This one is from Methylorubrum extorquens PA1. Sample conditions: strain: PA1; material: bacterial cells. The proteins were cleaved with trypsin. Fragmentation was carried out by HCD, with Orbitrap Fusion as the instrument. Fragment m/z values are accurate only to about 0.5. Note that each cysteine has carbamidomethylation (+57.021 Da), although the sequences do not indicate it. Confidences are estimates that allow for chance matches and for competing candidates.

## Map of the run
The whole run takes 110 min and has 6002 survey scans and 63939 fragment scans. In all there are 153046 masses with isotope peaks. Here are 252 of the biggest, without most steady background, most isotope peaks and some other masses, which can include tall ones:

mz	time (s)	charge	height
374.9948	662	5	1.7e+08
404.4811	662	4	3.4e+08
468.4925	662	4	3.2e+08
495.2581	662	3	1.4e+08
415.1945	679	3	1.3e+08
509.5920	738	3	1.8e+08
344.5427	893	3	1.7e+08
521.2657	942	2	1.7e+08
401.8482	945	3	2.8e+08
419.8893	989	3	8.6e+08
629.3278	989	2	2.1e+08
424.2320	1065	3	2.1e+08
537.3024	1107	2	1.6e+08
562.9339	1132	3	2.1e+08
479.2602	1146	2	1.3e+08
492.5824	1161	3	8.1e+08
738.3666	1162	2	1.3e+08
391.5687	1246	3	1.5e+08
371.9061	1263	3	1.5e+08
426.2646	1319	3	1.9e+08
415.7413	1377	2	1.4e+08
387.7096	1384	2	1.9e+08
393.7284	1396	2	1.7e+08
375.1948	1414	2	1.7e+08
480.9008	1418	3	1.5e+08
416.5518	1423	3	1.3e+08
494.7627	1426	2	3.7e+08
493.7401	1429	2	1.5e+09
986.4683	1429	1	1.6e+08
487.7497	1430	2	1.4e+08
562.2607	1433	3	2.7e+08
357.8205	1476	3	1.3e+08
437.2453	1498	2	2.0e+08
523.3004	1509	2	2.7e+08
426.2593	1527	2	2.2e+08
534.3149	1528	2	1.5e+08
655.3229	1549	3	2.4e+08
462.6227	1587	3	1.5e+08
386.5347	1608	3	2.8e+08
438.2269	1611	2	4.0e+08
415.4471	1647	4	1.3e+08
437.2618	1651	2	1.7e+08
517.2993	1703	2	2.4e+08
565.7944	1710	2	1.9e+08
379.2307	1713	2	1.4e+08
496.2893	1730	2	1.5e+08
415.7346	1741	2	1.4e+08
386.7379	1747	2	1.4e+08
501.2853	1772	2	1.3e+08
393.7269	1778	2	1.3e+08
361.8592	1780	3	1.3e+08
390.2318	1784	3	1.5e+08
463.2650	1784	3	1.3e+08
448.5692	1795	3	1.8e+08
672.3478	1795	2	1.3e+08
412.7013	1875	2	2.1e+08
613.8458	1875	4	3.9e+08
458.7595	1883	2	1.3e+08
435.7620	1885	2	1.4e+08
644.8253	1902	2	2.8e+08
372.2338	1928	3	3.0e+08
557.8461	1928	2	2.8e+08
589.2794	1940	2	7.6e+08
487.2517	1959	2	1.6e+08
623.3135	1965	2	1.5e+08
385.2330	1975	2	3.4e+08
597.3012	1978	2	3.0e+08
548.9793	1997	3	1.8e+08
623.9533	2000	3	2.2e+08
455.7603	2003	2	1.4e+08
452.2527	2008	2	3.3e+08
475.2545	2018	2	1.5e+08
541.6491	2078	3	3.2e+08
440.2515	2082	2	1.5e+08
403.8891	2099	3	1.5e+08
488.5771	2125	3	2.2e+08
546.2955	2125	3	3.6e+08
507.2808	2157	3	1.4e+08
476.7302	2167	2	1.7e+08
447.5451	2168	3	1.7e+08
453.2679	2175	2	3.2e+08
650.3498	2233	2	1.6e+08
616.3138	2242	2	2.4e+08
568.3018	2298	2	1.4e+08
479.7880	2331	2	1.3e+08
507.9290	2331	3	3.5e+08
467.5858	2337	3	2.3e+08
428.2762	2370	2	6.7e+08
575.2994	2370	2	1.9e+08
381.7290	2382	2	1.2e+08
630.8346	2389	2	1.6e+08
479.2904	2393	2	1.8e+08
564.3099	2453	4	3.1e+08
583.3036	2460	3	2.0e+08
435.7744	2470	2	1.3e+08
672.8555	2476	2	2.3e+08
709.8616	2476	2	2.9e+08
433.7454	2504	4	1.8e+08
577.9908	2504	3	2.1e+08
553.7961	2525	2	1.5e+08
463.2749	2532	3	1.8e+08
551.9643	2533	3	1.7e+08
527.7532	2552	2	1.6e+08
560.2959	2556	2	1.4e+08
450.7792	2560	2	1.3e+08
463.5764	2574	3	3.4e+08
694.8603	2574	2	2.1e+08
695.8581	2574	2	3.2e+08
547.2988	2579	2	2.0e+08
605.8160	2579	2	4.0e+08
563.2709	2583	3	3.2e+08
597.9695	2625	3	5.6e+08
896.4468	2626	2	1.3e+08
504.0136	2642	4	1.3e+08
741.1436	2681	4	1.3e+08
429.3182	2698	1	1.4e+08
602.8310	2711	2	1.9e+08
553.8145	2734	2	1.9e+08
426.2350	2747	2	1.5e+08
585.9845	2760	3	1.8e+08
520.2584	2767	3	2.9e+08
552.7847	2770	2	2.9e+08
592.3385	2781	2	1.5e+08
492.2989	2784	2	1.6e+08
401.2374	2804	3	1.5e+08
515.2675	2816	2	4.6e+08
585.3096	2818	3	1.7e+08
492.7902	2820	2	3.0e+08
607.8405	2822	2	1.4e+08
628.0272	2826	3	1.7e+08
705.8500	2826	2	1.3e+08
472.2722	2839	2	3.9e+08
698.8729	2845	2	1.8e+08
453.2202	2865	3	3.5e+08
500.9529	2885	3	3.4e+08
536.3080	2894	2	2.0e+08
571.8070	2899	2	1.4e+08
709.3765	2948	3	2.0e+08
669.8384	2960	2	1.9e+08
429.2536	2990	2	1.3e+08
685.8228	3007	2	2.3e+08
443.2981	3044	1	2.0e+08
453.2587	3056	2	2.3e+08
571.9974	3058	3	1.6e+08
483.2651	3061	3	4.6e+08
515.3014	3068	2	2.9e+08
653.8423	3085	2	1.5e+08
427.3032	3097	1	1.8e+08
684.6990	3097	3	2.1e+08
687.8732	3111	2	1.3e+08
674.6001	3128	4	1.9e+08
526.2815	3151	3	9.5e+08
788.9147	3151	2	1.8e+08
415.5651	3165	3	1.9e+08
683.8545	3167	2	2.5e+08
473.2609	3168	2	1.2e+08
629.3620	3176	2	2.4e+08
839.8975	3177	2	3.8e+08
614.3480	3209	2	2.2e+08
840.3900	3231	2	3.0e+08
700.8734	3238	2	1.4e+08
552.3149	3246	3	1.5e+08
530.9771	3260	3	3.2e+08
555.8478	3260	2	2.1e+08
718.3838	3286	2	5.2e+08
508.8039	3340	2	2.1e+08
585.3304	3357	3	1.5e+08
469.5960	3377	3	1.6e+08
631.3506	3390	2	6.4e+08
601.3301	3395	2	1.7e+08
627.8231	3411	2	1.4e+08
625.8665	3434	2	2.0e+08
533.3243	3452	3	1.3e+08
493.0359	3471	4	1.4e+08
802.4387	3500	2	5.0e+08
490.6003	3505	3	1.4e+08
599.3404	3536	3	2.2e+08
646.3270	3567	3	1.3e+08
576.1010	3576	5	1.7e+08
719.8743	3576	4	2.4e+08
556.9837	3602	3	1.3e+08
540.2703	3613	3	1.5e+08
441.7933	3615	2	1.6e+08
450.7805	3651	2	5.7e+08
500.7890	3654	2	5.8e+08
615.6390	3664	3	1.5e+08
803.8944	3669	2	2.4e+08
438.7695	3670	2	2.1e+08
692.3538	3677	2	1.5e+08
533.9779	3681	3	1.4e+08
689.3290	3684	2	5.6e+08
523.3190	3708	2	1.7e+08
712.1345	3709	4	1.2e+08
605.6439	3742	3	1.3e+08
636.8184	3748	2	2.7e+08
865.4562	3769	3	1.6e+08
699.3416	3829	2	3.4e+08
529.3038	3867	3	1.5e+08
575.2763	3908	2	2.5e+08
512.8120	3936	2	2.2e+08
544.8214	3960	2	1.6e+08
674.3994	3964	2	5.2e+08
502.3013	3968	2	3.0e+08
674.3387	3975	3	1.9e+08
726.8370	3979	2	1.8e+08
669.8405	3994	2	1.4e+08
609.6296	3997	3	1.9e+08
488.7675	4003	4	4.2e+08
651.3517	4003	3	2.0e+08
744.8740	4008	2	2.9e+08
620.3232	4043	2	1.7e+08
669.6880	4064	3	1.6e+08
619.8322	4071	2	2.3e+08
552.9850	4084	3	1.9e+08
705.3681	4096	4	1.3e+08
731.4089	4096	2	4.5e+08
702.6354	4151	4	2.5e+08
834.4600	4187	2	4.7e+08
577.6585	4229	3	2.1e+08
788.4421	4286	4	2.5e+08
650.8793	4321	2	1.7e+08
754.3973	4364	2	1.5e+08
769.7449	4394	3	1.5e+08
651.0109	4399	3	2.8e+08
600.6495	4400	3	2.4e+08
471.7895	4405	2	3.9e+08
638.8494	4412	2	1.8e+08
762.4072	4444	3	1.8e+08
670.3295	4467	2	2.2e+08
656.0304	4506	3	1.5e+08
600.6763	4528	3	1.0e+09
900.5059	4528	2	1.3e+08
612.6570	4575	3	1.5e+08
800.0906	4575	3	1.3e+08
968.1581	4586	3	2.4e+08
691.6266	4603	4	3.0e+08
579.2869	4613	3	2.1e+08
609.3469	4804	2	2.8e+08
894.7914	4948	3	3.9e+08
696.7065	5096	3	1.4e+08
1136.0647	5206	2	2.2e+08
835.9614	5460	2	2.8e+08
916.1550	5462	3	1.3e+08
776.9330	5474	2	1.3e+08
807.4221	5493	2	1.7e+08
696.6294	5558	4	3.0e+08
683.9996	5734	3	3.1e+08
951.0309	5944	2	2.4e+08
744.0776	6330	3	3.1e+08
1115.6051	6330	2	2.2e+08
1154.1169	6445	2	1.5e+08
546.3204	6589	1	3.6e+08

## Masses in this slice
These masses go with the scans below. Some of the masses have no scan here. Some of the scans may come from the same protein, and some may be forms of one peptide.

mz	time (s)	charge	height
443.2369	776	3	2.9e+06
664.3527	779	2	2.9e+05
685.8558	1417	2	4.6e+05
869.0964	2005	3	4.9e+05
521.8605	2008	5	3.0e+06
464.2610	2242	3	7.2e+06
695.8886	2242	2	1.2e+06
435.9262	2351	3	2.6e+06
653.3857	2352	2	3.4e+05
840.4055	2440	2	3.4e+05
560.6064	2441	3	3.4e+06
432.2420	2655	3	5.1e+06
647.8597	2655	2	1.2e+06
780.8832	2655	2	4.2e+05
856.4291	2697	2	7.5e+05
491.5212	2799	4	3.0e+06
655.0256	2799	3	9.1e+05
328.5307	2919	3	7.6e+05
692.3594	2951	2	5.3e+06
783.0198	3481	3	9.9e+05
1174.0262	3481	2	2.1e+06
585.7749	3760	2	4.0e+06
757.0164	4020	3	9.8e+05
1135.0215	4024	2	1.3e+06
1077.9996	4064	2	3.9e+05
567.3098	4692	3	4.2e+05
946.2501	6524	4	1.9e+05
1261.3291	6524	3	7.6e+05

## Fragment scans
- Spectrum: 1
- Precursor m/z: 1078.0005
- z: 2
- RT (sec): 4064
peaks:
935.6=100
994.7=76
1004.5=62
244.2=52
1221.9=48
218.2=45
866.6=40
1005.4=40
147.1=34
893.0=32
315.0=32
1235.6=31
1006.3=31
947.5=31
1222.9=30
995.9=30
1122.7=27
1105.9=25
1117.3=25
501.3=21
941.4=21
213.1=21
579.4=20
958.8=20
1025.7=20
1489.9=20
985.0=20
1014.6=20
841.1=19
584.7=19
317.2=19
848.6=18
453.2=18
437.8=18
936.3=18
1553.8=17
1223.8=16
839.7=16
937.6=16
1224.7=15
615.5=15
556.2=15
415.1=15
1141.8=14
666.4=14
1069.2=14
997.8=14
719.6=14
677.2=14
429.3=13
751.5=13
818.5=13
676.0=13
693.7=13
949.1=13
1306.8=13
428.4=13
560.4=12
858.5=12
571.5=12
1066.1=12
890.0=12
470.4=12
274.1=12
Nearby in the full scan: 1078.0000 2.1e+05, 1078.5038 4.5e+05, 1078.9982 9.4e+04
Explained peaks:
147.1 y(1)
218.2 y(2)
317.2 y(3)
866.6 y(8)
937.6 y(9)
994.7 y(10)
1122.7 y(11)
1235.6 y(12)
1306.8 y(13)
1553.8 y(15)
244.2 b(2)
315.0 b(3)
848.6 y(8)-H2O
1069.2 parent-H2O^2
995.9 y(10)+i
Call: NEASSLCSALQGAGGQCFVAK, probability 0.99

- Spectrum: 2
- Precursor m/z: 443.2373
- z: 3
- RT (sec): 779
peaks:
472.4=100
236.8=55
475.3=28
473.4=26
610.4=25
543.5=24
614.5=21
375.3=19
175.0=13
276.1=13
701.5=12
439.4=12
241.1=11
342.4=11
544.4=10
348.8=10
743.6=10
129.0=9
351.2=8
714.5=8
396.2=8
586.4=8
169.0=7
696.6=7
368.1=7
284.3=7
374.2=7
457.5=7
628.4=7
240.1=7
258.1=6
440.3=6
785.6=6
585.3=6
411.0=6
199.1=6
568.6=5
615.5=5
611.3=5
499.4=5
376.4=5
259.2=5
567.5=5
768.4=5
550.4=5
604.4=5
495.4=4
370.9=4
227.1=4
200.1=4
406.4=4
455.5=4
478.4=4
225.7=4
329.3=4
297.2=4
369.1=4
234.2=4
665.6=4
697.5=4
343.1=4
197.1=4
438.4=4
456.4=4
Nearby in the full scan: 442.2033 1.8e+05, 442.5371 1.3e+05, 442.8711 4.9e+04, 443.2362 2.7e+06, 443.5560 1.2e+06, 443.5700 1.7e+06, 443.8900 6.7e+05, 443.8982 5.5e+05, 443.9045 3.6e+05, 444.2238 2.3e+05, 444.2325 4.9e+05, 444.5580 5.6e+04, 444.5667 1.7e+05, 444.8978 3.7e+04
Explained peaks:
375.3 y(3)
472.4 y(4)
236.8 y(4)^2
543.5 y(5)
614.5 y(6)
743.6 y(7)
457.5 b(5)
585.3 b(6)
714.5 b(7)
785.6 b(8)
241.1 b(2)-NH3
439.4 b(5)-H2O
348.8 b(7)-H2O^2
376.4 y(3)+i
473.4 y(4)+i
544.4 y(5)+i
615.5 y(6)+i
Call: EKGAAQEAAPVTR, probability 0.99

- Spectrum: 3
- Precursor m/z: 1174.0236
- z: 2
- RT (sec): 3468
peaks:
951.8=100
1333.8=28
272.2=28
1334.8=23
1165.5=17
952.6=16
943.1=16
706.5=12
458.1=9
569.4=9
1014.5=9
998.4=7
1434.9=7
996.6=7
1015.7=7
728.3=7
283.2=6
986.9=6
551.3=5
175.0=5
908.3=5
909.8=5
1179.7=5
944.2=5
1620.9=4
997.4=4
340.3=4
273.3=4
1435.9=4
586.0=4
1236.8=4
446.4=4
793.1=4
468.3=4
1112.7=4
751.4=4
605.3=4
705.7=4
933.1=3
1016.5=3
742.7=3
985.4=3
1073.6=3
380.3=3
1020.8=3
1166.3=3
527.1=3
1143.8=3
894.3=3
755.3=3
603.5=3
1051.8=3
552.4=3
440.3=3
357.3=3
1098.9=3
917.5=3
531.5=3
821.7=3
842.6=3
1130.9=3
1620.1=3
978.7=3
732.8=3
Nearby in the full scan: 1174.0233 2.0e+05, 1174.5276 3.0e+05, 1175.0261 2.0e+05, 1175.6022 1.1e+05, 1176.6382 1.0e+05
Explained peaks:
272.2 y(2)
458.1 y(4)
605.3 y(5)
706.5 y(6)
908.3 y(8)
1179.7 y(11)
1236.8 y(12)
1333.8 y(13)
1434.9 y(14)
951.8 y(20)^2
446.4 b(5)
728.3 b(8)
842.6 b(10)
1014.5 b(12)
440.3 y(4)-H2O
997.4 b(12)-NH3
1015.7 b(12)+i
1334.8 y(13)+i
1435.9 y(14)+i
Call: SDGGEPGQGGATPGGTLSDTFGEPR, probability 0.99

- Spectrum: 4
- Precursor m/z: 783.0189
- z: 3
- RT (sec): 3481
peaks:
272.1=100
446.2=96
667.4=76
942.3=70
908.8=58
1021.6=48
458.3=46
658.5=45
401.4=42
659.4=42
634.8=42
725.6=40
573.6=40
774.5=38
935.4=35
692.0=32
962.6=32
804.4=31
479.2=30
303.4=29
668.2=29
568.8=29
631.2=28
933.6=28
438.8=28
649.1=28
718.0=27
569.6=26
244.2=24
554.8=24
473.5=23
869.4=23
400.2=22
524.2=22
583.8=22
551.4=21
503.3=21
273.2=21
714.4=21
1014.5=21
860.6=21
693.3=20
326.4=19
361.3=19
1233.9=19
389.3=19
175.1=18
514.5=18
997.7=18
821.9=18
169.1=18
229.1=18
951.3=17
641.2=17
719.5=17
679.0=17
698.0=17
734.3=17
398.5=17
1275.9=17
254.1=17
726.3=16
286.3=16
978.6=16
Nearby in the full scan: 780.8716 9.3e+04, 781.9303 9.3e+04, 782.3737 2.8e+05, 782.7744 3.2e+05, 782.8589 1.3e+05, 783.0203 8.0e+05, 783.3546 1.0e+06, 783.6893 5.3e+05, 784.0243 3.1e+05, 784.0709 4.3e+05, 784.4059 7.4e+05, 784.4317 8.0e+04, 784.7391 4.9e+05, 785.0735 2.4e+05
Same neutral mass as scan 3, at another charge and at about the same time. Shared peaks include scan 3's b(5), b(12), y(2), y(4) and y(8).
Explained peaks:
272.1 y(2)
401.4 y(3)
458.3 y(4)
303.4 y(5)^2
908.8 y(8)
1021.6 y(9)
667.4 y(13)^2
718.0 y(14)^2
446.2 b(5)
1014.5 b(12)
175.1 y(1) or a(2)
Call: SDGGEPGQGGATPGGTLSDTFGEPR, probability 0.90

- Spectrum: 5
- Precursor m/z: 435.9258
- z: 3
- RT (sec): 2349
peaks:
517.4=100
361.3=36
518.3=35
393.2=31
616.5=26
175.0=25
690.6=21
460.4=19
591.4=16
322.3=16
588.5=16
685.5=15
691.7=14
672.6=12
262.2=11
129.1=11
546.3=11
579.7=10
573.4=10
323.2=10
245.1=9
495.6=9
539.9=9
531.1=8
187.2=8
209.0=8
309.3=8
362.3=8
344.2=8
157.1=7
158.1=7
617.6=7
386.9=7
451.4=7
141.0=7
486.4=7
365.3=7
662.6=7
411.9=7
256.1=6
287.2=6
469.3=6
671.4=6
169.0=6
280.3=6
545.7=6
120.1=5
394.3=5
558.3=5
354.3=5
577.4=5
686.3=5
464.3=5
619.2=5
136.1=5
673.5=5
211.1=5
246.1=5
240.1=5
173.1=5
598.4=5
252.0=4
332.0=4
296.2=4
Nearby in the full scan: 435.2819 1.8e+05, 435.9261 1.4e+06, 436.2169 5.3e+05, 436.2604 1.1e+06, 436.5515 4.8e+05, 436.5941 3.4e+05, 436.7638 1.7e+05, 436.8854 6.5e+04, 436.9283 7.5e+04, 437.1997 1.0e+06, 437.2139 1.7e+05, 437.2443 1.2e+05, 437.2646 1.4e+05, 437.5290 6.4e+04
Explained peaks:
262.2 y(2)
361.3 y(3)
460.4 y(4)
517.4 y(5)
616.5 y(6)
322.3 b(3)
393.2 b(4)
591.4 b(6)
296.2 b(6)^2
690.6 b(7)
573.4 b(6)-H2O
362.3 y(3)+i
394.3 b(4)+i
518.3 y(5)+i
617.6 y(6)+i
Call: LAHAPTVVGVVSR, probability 0.99

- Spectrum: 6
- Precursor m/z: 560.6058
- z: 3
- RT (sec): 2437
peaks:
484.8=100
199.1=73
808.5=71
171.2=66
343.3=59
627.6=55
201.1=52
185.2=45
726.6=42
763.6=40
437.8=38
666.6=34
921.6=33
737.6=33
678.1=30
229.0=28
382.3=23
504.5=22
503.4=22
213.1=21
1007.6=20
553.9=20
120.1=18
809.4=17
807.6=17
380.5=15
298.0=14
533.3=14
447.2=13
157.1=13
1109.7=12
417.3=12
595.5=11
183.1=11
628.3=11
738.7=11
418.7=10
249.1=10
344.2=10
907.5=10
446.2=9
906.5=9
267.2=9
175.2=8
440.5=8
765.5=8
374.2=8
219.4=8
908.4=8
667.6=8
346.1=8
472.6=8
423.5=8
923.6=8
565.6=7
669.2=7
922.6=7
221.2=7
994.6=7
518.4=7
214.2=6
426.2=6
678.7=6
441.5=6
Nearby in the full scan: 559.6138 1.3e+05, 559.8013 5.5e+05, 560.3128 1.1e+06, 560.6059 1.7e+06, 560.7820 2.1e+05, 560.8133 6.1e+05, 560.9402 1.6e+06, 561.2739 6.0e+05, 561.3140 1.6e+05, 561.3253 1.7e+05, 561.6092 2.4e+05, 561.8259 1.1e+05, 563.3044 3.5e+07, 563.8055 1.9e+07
Explained peaks:
175.2 y(1)
343.3 y(3)
595.5 y(5)
666.6 y(6)
763.6 y(7)
382.3 y(7)^2
447.2 y(8)^2
1007.6 y(9)
504.5 y(9)^2
553.9 y(10)^2
627.6 y(11)^2
418.7 y(11)^3
678.1 y(12)^2
726.6 y(13)^2
484.8 y(13)^3
120.1 immonium F
667.6 y(6)+i
Call: VEPTFVDEPAHDPAR, probability 0.99

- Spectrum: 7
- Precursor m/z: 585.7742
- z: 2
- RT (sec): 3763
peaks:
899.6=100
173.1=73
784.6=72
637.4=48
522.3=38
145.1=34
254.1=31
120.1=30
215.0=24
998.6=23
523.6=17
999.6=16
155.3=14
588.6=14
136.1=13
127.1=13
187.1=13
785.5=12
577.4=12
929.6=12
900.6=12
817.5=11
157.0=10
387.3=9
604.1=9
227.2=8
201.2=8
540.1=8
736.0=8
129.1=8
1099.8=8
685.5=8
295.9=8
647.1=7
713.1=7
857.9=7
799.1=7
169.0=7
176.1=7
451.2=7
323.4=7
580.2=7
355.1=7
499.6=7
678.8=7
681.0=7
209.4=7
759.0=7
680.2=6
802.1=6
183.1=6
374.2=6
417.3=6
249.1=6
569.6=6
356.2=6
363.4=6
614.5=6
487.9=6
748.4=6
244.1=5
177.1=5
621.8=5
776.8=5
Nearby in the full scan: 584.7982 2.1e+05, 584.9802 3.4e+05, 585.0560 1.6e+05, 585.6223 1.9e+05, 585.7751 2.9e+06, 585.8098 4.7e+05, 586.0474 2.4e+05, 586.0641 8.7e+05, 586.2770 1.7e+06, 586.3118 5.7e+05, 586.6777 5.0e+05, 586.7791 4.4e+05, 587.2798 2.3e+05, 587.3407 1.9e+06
Explained peaks:
451.2 y(3)
522.3 y(4)
637.4 y(5)
784.6 y(6)
899.6 y(7)
998.6 y(8)
1099.8 y(9)
173.1 b(2)
387.3 b(4)
155.3 b(2)-H2O
254.1 b(3)-H2O
145.1 a(2)
120.1 immonium F
785.5 y(6)+i
900.6 y(7)+i
999.6 y(8)+i
Call: ATVDFDAFER, probability 0.99

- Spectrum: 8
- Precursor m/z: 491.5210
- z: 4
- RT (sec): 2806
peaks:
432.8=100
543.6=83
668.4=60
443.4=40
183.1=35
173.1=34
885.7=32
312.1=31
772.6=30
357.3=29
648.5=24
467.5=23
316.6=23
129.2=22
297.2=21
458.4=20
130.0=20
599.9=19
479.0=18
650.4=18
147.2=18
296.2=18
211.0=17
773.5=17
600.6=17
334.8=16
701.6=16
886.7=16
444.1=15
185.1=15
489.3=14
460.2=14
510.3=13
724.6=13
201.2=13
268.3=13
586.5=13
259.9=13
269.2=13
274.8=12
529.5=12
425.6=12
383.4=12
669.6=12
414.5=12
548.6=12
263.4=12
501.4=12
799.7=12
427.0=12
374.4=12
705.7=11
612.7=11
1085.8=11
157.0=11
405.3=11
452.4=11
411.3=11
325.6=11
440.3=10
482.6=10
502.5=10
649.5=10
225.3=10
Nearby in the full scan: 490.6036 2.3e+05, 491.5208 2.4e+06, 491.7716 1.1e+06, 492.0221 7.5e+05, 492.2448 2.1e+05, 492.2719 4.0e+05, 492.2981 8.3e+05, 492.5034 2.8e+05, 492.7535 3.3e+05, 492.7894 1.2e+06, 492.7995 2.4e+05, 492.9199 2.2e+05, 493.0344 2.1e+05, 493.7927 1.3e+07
Explained peaks:
147.2 y(1)
357.3 y(3)
458.4 y(4)
586.5 y(5)
701.6 y(6)
772.6 y(7)
885.7 y(8)
443.4 y(8)^2
1085.8 y(10)
543.6 y(10)^2
599.9 y(11)^2
648.5 y(12)^2
432.8 y(12)^3
705.7 y(14)^2
296.2 b(3)
668.4 b(9)
334.8 b(9)^2
383.4 b(10)^2
129.2 y(1)-H2O
650.4 b(9)-H2O
374.4 b(10)-H2O^2
268.3 a(3)
669.6 b(9)+i
773.5 y(7)+i
886.7 y(8)+i
Call: GTHGGGSGGPITVLADKTPLK, probability 0.99

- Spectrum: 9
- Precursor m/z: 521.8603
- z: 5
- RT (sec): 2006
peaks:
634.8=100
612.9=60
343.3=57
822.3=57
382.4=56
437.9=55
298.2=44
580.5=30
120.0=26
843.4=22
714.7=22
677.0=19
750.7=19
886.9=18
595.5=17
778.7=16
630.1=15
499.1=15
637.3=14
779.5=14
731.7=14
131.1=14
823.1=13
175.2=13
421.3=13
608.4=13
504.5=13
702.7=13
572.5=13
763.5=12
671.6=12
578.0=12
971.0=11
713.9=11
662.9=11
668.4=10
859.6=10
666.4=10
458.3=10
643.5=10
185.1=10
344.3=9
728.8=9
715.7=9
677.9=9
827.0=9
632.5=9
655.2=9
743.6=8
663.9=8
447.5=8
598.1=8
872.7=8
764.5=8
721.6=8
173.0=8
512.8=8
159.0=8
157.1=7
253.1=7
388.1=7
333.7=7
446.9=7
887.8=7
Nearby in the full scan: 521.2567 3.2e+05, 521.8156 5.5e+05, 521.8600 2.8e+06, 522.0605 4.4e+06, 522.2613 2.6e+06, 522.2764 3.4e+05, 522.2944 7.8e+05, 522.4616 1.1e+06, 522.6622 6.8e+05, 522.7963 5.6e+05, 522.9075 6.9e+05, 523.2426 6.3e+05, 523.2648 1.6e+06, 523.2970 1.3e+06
Against scan 6, the neutral mass is about 925.47 Da heavier. The peaks in common include that scan's y(1), y(3), y(5), y(6), y(7) and y(7)^2.
Explained peaks:
175.2 y(1)
343.3 y(3)
458.3 y(4)
595.5 y(5)
298.2 y(5)^2
666.4 y(6)
333.7 y(6)^2
763.5 y(7)
382.4 y(7)^2
612.9 y(16)^3
159.0 b(2)
578.0 b(11)^2
677.0 b(13)^2
750.7 b(14)^2
157.1 y(1)-H2O
131.1 a(2)
504.5 y(9)^2 or b(10)-H2O^2
120.0 immonium F
Call: ASETGRPARVEPTFVDEPAHDPAR, probability 0.99

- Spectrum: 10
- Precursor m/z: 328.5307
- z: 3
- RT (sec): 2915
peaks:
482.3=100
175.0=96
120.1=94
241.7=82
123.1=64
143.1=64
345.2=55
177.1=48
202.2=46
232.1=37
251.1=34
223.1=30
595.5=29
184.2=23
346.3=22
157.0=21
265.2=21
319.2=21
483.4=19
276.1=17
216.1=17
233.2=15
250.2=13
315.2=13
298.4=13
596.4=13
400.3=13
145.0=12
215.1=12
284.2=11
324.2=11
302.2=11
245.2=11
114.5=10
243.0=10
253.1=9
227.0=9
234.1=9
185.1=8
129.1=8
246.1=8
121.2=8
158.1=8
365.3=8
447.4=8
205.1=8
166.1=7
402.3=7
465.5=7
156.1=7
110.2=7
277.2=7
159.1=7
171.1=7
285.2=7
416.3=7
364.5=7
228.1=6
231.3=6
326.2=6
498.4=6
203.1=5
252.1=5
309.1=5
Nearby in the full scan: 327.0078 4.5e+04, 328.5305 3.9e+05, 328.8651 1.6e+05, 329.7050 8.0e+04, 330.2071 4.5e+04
Explained peaks:
175.0 y(1)
232.1 y(2)
345.2 y(3)
482.3 y(4)
241.7 y(4)^2
595.5 y(5)
298.4 y(5)^2
400.3 y(7)^2
215.1 y(2)-NH3
157.0 a(2) or y(1)-H2O
110.2 immonium H
120.1 immonium F
483.4 y(4)+i
596.4 y(5)+i
Call: IAGFIHIGR, probability 0.99

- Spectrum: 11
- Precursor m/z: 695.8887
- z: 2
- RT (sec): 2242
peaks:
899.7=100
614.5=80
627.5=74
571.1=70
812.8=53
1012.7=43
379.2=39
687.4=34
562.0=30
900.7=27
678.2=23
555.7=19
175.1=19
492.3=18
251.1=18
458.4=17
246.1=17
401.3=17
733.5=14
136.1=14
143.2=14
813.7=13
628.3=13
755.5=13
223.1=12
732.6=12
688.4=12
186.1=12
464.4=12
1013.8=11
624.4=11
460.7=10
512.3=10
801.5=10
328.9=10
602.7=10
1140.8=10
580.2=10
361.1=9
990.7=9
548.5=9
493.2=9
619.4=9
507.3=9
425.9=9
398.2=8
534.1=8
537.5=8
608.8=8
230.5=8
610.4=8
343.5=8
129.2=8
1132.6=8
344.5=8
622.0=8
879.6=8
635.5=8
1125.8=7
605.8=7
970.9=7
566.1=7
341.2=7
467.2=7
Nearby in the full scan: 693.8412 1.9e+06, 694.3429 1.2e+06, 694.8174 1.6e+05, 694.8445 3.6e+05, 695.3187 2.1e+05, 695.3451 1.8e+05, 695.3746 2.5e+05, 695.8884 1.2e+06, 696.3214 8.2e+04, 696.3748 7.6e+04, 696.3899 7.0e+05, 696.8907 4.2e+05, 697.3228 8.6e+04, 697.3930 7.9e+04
Explained peaks:
175.1 y(1)
401.3 y(3)
627.5 y(5)
755.5 y(6)
899.7 y(8)
1012.7 y(9)
1140.8 y(10)
571.1 y(10)^2
614.5 y(11)^2
251.1 b(2)
379.2 b(3)
492.3 b(4)
990.7 b(9)
512.3 y(4)-H2O
610.4 y(5)-NH3
562.0 y(10)-H2O^2
619.4 b(6)-NH3
223.1 a(2)
900.7 y(8)+i
1013.8 y(9)+i
Call: YSQLSGKPELIR, probability 0.99

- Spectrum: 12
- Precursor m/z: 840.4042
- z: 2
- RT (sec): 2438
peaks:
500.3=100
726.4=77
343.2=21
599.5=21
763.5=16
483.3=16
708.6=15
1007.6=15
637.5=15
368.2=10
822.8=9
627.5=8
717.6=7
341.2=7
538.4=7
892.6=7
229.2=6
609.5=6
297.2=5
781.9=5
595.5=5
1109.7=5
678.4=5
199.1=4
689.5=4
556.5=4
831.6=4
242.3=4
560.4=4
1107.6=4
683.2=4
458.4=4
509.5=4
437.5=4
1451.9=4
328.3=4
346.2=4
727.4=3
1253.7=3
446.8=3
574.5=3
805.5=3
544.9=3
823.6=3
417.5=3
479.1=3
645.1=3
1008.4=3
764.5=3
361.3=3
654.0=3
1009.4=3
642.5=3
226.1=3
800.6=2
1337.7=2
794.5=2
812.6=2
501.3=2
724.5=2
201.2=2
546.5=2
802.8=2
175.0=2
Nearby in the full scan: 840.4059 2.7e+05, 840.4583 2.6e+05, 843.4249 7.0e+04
Same neutral mass as scan 6, in a different charge state and at about the same time. Shared peaks include scan 6's y(3), y(5), y(7), y(8)^2, y(9), y(11)^2 and y(13)^2.
Explained peaks:
343.2 y(3)
458.4 y(4)
595.5 y(5)
763.5 y(7)
892.6 y(8)
446.8 y(8)^2
1007.6 y(9)
1253.7 y(11)
627.5 y(11)^2
726.4 y(13)^2
574.5 b(5)
556.5 b(5)-H2O
201.2 a(2)
546.5 a(5)
831.6 parent-H2O^2
764.5 y(7)+i
1008.4 y(9)+i
Call: VEPTFVDEPAHDPAR, probability 0.99

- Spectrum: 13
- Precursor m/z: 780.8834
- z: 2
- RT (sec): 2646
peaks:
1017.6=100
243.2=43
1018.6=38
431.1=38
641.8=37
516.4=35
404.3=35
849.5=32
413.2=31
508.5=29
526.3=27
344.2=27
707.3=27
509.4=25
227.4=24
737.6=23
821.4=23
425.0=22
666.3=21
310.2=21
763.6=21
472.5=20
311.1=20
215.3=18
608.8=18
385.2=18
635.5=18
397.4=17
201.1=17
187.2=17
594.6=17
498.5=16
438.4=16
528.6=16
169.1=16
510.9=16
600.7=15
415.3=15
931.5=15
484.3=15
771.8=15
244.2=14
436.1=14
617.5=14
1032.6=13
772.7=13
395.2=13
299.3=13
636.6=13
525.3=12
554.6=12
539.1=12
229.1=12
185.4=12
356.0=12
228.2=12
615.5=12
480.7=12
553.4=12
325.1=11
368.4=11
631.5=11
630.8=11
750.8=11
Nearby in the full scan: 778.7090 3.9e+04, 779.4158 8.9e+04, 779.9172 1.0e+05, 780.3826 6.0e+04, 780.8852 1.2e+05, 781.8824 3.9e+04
Explained peaks:
849.5 y(8)
1017.6 y(10)
243.2 b(2)
344.2 b(3)
526.3 b(5)-H2O
215.3 a(2)
516.4 a(5)
1018.6 y(10)+i
Call: LETSLPAPSASACEK, probability 0.99

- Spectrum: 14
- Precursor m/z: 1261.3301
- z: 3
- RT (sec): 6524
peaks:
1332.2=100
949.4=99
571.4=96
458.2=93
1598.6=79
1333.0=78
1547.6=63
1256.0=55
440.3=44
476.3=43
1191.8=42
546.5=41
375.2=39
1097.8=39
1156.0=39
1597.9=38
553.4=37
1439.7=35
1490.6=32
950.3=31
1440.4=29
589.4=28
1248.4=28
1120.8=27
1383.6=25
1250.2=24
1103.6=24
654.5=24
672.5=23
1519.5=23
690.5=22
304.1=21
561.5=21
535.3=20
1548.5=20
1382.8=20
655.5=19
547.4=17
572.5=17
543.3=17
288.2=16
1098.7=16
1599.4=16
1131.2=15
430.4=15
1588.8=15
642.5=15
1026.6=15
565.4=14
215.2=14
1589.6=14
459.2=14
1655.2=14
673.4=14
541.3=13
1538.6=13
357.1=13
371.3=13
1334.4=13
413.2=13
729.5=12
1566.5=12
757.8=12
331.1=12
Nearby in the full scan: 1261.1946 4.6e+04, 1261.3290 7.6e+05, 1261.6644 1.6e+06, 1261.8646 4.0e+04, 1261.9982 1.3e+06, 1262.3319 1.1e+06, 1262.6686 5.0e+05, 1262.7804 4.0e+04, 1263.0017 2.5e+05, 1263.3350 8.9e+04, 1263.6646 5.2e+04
Explained peaks:
331.1 y(3)
430.4 y(4)
642.5 y(6)
757.8 y(7)
949.4 y(17)^2
1156.0 y(22)^2
1332.2 y(26)^2
1439.7 y(28)^2
304.1 b(3)
375.2 b(4)
476.3 b(5)
589.4 b(6)
690.5 b(7)
357.1 b(4)-H2O
458.2 b(5)-H2O
571.4 b(6)-H2O
672.5 b(7)-H2O
729.5 b(8)-H2O
1103.6 b(12)-NH3
459.2 b(5)-H2O+i
572.5 b(6)-H2O+i
673.4 b(7)-H2O+i
Call: STDATITGGTNTPALAAASAIPAEEIDRLTDDIVVALK, probability 0.90

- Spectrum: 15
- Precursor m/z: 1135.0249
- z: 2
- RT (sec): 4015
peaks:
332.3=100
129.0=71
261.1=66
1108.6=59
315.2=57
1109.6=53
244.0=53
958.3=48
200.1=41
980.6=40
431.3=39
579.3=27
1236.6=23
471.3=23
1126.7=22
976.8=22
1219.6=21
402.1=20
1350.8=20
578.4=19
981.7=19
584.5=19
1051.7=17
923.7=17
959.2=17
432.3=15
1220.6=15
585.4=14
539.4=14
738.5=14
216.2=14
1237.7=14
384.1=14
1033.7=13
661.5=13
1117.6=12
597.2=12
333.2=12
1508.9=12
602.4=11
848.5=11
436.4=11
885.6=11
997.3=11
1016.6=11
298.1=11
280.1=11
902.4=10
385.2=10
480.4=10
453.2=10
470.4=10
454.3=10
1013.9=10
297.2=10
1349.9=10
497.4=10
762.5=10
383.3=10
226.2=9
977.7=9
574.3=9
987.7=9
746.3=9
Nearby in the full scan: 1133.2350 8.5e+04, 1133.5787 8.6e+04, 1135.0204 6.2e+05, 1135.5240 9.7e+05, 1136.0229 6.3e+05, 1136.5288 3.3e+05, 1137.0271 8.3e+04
Compared with scan 1, this peptide measures about 114.05 Da heavier. Recurring here: that scan's b(2) and b(3). Shifted by that mass: that scan's y(1) to 261.1 (y(2) here), y(2) to 332.3 (y(3) here), y(3) to 431.3 (y(4) here), y(8) to 980.6 (y(9) here), y(9) to 1051.7 (y(10) here).
Explained peaks:
261.1 y(2)
332.3 y(3)
431.3 y(4)
578.4 y(5)
738.5 y(6)
923.7 y(8)
980.6 y(9)
1051.7 y(10)
1108.6 y(11)
1236.6 y(12)
1349.9 y(13)
1013.9 y(20)^2
244.0 b(2)
315.2 b(3)
402.1 b(4)
602.4 b(6)
762.5 b(7)
848.5 y(7)-H2O
1219.6 y(12)-NH3
226.2 b(2)-H2O
297.2 b(3)-H2O
298.1 b(3)-NH3
384.1 b(4)-H2O
471.3 b(5)-H2O
584.5 b(6)-H2O
902.4 b(9)-H2O
1016.6 b(10)-NH3
216.2 a(2)
574.3 a(6)
1033.7 b(10) or y(10)-H2O
432.3 y(4)+i
981.7 y(9)+i
1220.6 y(12)-NH3+i
1237.7 y(12)+i
Call: NEASSLCSALQGAGGQCFVAKN, probability 0.99

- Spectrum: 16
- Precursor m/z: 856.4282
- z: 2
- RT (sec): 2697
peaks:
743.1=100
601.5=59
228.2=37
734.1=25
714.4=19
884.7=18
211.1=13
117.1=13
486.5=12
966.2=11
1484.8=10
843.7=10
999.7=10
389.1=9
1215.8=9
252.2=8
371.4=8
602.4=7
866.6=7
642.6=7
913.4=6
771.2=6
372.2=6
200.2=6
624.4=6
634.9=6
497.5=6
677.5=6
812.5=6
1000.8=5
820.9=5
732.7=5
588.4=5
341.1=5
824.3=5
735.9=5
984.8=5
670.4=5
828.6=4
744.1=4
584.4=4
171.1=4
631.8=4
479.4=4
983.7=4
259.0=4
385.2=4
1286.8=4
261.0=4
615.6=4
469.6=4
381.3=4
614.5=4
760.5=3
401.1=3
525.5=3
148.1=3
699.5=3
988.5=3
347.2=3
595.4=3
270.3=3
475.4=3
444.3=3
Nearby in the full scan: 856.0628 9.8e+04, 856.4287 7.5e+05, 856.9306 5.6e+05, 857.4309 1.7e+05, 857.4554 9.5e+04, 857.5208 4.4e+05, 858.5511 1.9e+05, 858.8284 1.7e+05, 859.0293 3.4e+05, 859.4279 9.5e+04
Explained peaks:
389.1 y(3)
601.5 y(5)
714.4 y(6)
843.7 y(7)
999.7 y(9)
1215.8 y(11)
1286.8 y(12)
1484.8 y(14)
743.1 y(14)^2
228.2 b(2)
497.5 b(5)
371.4 y(3)-H2O
486.5 y(4)-H2O
584.4 y(5)-NH3
734.1 y(14)-H2O^2
211.1 b(2)-NH3
479.4 b(5)-H2O
200.2 a(2)
602.4 y(5)+i
1000.8 y(9)+i
Call: VQPTATDGVEIPDQNK, probability 0.99

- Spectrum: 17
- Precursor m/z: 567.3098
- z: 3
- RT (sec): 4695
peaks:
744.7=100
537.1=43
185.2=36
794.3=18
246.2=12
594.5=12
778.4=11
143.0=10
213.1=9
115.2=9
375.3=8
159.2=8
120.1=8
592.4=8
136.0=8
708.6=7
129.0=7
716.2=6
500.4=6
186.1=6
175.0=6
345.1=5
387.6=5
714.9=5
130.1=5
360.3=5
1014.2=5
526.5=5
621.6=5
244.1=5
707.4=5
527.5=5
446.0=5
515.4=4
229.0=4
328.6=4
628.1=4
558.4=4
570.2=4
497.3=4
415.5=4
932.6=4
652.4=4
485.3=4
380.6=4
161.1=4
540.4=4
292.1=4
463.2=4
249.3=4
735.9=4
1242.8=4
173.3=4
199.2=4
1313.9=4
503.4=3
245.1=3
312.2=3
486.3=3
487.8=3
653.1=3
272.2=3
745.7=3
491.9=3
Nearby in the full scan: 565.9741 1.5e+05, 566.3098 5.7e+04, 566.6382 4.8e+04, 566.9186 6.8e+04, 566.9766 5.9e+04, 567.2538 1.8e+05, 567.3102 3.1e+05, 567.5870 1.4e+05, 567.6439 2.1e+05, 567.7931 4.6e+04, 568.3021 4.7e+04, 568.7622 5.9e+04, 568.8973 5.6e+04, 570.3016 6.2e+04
Explained peaks:
175.0 y(1)
246.2 y(2)
375.3 y(3)
537.1 y(9)^2
594.5 y(10)^2
744.7 y(13)^2
794.3 y(14)^2
213.1 b(2)
185.2 a(2)
120.1 immonium F
Call: IVGQDDPFRALLEAR, probability 0.95

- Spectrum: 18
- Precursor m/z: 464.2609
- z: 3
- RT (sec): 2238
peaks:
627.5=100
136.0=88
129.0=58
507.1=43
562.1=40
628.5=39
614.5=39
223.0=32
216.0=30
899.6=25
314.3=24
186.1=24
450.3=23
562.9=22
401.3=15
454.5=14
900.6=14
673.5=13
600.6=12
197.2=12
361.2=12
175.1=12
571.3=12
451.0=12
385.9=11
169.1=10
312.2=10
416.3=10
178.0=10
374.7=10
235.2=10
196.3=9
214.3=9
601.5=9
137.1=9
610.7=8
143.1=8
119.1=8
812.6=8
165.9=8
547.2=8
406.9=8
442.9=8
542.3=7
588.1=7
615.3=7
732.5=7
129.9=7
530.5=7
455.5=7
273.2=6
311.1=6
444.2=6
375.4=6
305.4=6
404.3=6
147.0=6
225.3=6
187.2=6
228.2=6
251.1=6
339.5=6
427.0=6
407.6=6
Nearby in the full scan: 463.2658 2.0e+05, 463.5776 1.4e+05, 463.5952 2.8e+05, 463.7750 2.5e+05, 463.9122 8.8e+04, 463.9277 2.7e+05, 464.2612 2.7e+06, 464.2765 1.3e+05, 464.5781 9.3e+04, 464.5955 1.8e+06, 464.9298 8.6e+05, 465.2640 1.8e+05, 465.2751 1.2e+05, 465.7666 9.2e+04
The same neutral mass as scan 11, in a different charge state and at about the same time. Shared peaks include that scan's b(2), y(1), y(3), y(5), y(8), y(10)^2 and y(11)^2.
Explained peaks:
175.1 y(1)
401.3 y(3)
530.5 y(4)
627.5 y(5)
314.3 y(5)^2
812.6 y(7)
406.9 y(7)^2
899.6 y(8)
450.3 y(8)^2
507.1 y(9)^2
571.3 y(10)^2
614.5 y(11)^2
251.1 b(2)
361.2 b(3)-H2O
223.0 a(2)
136.0 immonium Y
628.5 y(5)+i
900.6 y(8)+i
Call: YSQLSGKPELIR, probability 0.99

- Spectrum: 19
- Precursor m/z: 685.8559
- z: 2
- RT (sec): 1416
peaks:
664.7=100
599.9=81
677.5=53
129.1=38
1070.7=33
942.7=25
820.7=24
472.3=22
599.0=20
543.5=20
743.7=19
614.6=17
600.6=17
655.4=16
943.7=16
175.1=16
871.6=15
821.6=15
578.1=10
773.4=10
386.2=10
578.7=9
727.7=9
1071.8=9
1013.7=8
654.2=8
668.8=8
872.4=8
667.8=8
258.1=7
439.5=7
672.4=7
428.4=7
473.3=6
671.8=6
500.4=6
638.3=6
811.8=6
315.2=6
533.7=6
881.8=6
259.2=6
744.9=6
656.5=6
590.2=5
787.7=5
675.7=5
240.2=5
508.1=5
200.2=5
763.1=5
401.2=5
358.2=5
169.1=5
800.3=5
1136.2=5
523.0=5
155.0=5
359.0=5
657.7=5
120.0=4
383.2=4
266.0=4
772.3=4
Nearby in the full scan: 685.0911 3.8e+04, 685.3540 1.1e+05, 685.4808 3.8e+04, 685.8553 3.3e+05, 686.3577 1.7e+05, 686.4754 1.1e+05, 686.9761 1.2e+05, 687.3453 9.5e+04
Relative to scan 2, this peptide measures about 43.01 Da heavier. Shared peaks include scan 2's y(5), y(6) and y(7). Moved by the same mass: scan 2's b(5) to 500.4.
Explained peaks:
175.1 y(1)
543.5 y(5)
614.6 y(6)
743.7 y(7)
871.6 y(8)
942.7 y(9)
1013.7 y(10)
1070.7 y(11)
599.9 y(12)^2
358.2 b(3)
500.4 b(5)
599.0 b(12)^2
943.7 y(9)+i
1071.8 y(11)+i
Call: [Carbamyl]-EKGAAQEAAPVTR, probability 0.70; or other, probability 0.30

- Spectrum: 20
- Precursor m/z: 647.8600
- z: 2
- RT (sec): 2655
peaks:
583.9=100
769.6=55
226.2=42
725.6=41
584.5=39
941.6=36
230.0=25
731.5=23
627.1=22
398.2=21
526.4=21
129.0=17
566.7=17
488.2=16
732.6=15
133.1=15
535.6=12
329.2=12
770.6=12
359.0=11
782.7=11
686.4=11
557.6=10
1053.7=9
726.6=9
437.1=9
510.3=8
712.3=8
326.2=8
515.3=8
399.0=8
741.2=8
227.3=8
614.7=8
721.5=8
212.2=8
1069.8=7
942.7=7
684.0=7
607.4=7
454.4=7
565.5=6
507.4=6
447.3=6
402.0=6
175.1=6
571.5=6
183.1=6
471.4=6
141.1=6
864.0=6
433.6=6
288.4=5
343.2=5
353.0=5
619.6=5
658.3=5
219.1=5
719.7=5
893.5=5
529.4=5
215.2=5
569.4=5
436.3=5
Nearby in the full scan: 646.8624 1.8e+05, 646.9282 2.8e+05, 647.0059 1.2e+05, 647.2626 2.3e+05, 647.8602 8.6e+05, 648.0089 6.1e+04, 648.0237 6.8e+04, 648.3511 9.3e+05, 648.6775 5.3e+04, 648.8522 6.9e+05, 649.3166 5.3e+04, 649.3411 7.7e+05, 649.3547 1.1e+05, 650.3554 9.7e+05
Explained peaks:
175.1 y(1)
488.2 y(4)
769.6 y(7)
941.6 y(9)
1069.8 y(10)
535.6 y(10)^2
583.9 y(11)^2
619.6 y(12)^2
129.0 b(2)
226.2 b(3)
526.4 b(6)
326.2 a(4)
770.6 y(7)+i
942.7 y(9)+i
Call: GAPKGDPLAELAR, probability 0.99

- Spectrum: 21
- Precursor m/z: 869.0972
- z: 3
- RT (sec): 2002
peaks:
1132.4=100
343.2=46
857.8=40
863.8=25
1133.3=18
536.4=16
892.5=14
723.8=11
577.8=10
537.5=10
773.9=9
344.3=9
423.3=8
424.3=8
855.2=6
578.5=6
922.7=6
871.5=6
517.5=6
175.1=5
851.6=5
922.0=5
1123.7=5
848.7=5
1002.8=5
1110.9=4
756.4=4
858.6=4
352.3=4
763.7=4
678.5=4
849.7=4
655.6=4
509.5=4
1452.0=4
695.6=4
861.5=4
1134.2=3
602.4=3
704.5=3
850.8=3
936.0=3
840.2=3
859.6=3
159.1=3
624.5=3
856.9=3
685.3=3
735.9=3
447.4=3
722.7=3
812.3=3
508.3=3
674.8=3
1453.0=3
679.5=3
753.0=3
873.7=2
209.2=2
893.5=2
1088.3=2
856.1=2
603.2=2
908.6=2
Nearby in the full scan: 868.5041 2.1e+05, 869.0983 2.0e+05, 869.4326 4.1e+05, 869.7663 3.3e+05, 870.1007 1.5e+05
The same neutral mass as scan 9, in a different charge state and at about the same time. Shared peaks include scan 9's b(2), b(11)^2, y(1) and y(3).
Explained peaks:
175.1 y(1)
343.2 y(3)
892.5 y(8)
1002.8 y(18)^2
773.9 y(21)^3
159.1 b(2)
602.4 b(6)
577.8 b(11)^2
857.8 b(16)^2
922.0 b(17)^2
1132.4 b(21)^2
893.5 y(8)+i
Call: ASETGRPARVEPTFVDEPAHDPAR, probability 0.90

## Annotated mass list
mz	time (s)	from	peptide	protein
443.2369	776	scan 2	EKGAAQEAAPVTR	SPOR domain-containing protein (A0A2N9ANN9)
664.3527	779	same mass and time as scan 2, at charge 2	EKGAAQEAAPVTR	SPOR domain-containing protein (A0A2N9ANN9)
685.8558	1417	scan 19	[Carbamyl]-EKGAAQEAAPVTR (uncertain)	SPOR domain-containing protein (A0A2N9ANN9), if the peptide is right
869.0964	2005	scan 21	ASETGRPARVEPTFVDEPAHDPAR	SPOR domain-containing protein (A0A2N9ANN9)
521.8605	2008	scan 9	ASETGRPARVEPTFVDEPAHDPAR	SPOR domain-containing protein (A0A2N9ANN9)
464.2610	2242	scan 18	YSQLSGKPELIR	SPOR domain-containing protein (A0A2N9ANN9)
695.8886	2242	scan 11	YSQLSGKPELIR	SPOR domain-containing protein (A0A2N9ANN9)
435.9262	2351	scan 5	LAHAPTVVGVVSR	Putative NAD(P)H nitroreductase (A0AAX3WLK7)
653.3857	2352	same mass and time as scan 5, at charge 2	LAHAPTVVGVVSR	Putative NAD(P)H nitroreductase (A0AAX3WLK7)
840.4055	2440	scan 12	VEPTFVDEPAHDPAR	SPOR domain-containing protein (A0A2N9ANN9)
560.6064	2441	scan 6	VEPTFVDEPAHDPAR	SPOR domain-containing protein (A0A2N9ANN9)
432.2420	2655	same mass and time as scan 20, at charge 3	GAPKGDPLAELAR	SPOR domain-containing protein (A0A2N9ANN9)
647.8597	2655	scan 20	GAPKGDPLAELAR	SPOR domain-containing protein (A0A2N9ANN9)
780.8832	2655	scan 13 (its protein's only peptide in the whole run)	LETSLPAPSASACEK	Uncharacterized protein (A0AAX3WF12) (rests on one peptide)
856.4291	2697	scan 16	VQPTATDGVEIPDQNK	SPOR domain-containing protein (A0A2N9ANN9)
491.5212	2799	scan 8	GTHGGGSGGPITVLADKTPLK	SPOR domain-containing protein (A0A2N9ANN9)
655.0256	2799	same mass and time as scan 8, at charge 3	GTHGGGSGGPITVLADKTPLK	SPOR domain-containing protein (A0A2N9ANN9)
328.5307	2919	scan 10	IAGFIHIGR	Putative NAD(P)H nitroreductase (A0AAX3WLK7)
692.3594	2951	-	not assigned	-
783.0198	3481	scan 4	SDGGEPGQGGATPGGTLSDTFGEPR	SPOR domain-containing protein (A0A2N9ANN9)
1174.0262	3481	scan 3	SDGGEPGQGGATPGGTLSDTFGEPR	SPOR domain-containing protein (A0A2N9ANN9)
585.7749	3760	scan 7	ATVDFDAFER	SPOR domain-containing protein (A0A2N9ANN9)
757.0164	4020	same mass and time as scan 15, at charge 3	NEASSLCSALQGAGGQCFVAKN	SPOR domain-containing protein (A0A2N9ANN9)
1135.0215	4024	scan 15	NEASSLCSALQGAGGQCFVAKN	SPOR domain-containing protein (A0A2N9ANN9)
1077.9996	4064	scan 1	NEASSLCSALQGAGGQCFVAK	SPOR domain-containing protein (A0A2N9ANN9)
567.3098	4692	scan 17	IVGQDDPFRALLEAR	SPOR domain-containing protein (A0A2N9ANN9)
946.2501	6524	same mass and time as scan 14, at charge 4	STDATITGGTNTPALAAASAIPAEEIDRLTDDIVVALK	SUF system Fe-S cluster assembly protein (A0A1S1P2B2)
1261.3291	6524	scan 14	STDATITGGTNTPALAAASAIPAEEIDRLTDDIVVALK	SUF system Fe-S cluster assembly protein (A0A1S1P2B2)

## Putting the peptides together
- Scans 1, 2, 3, 4, 6, 7, 8, 9, 11, 12, 15, 16, 17, 18, 20 and 21: 12 peptides of SPOR domain-containing protein (TK0001_2310, A0A2N9ANN9, Methylorubrum extorquens). These scans cover residues 8-17, 38-102, 185-221, 256-280, 420-431 and 451-472 of its 472 residues. Scan 19 may belong here too.
- Scans 5 and 10: 2 peptides of Putative NAD(P)H nitroreductase (KEC54_13040, A0AAX3WLK7, Methylorubrum extorquens). These scans cover residues 96-108 and 167-175 of its 195 residues.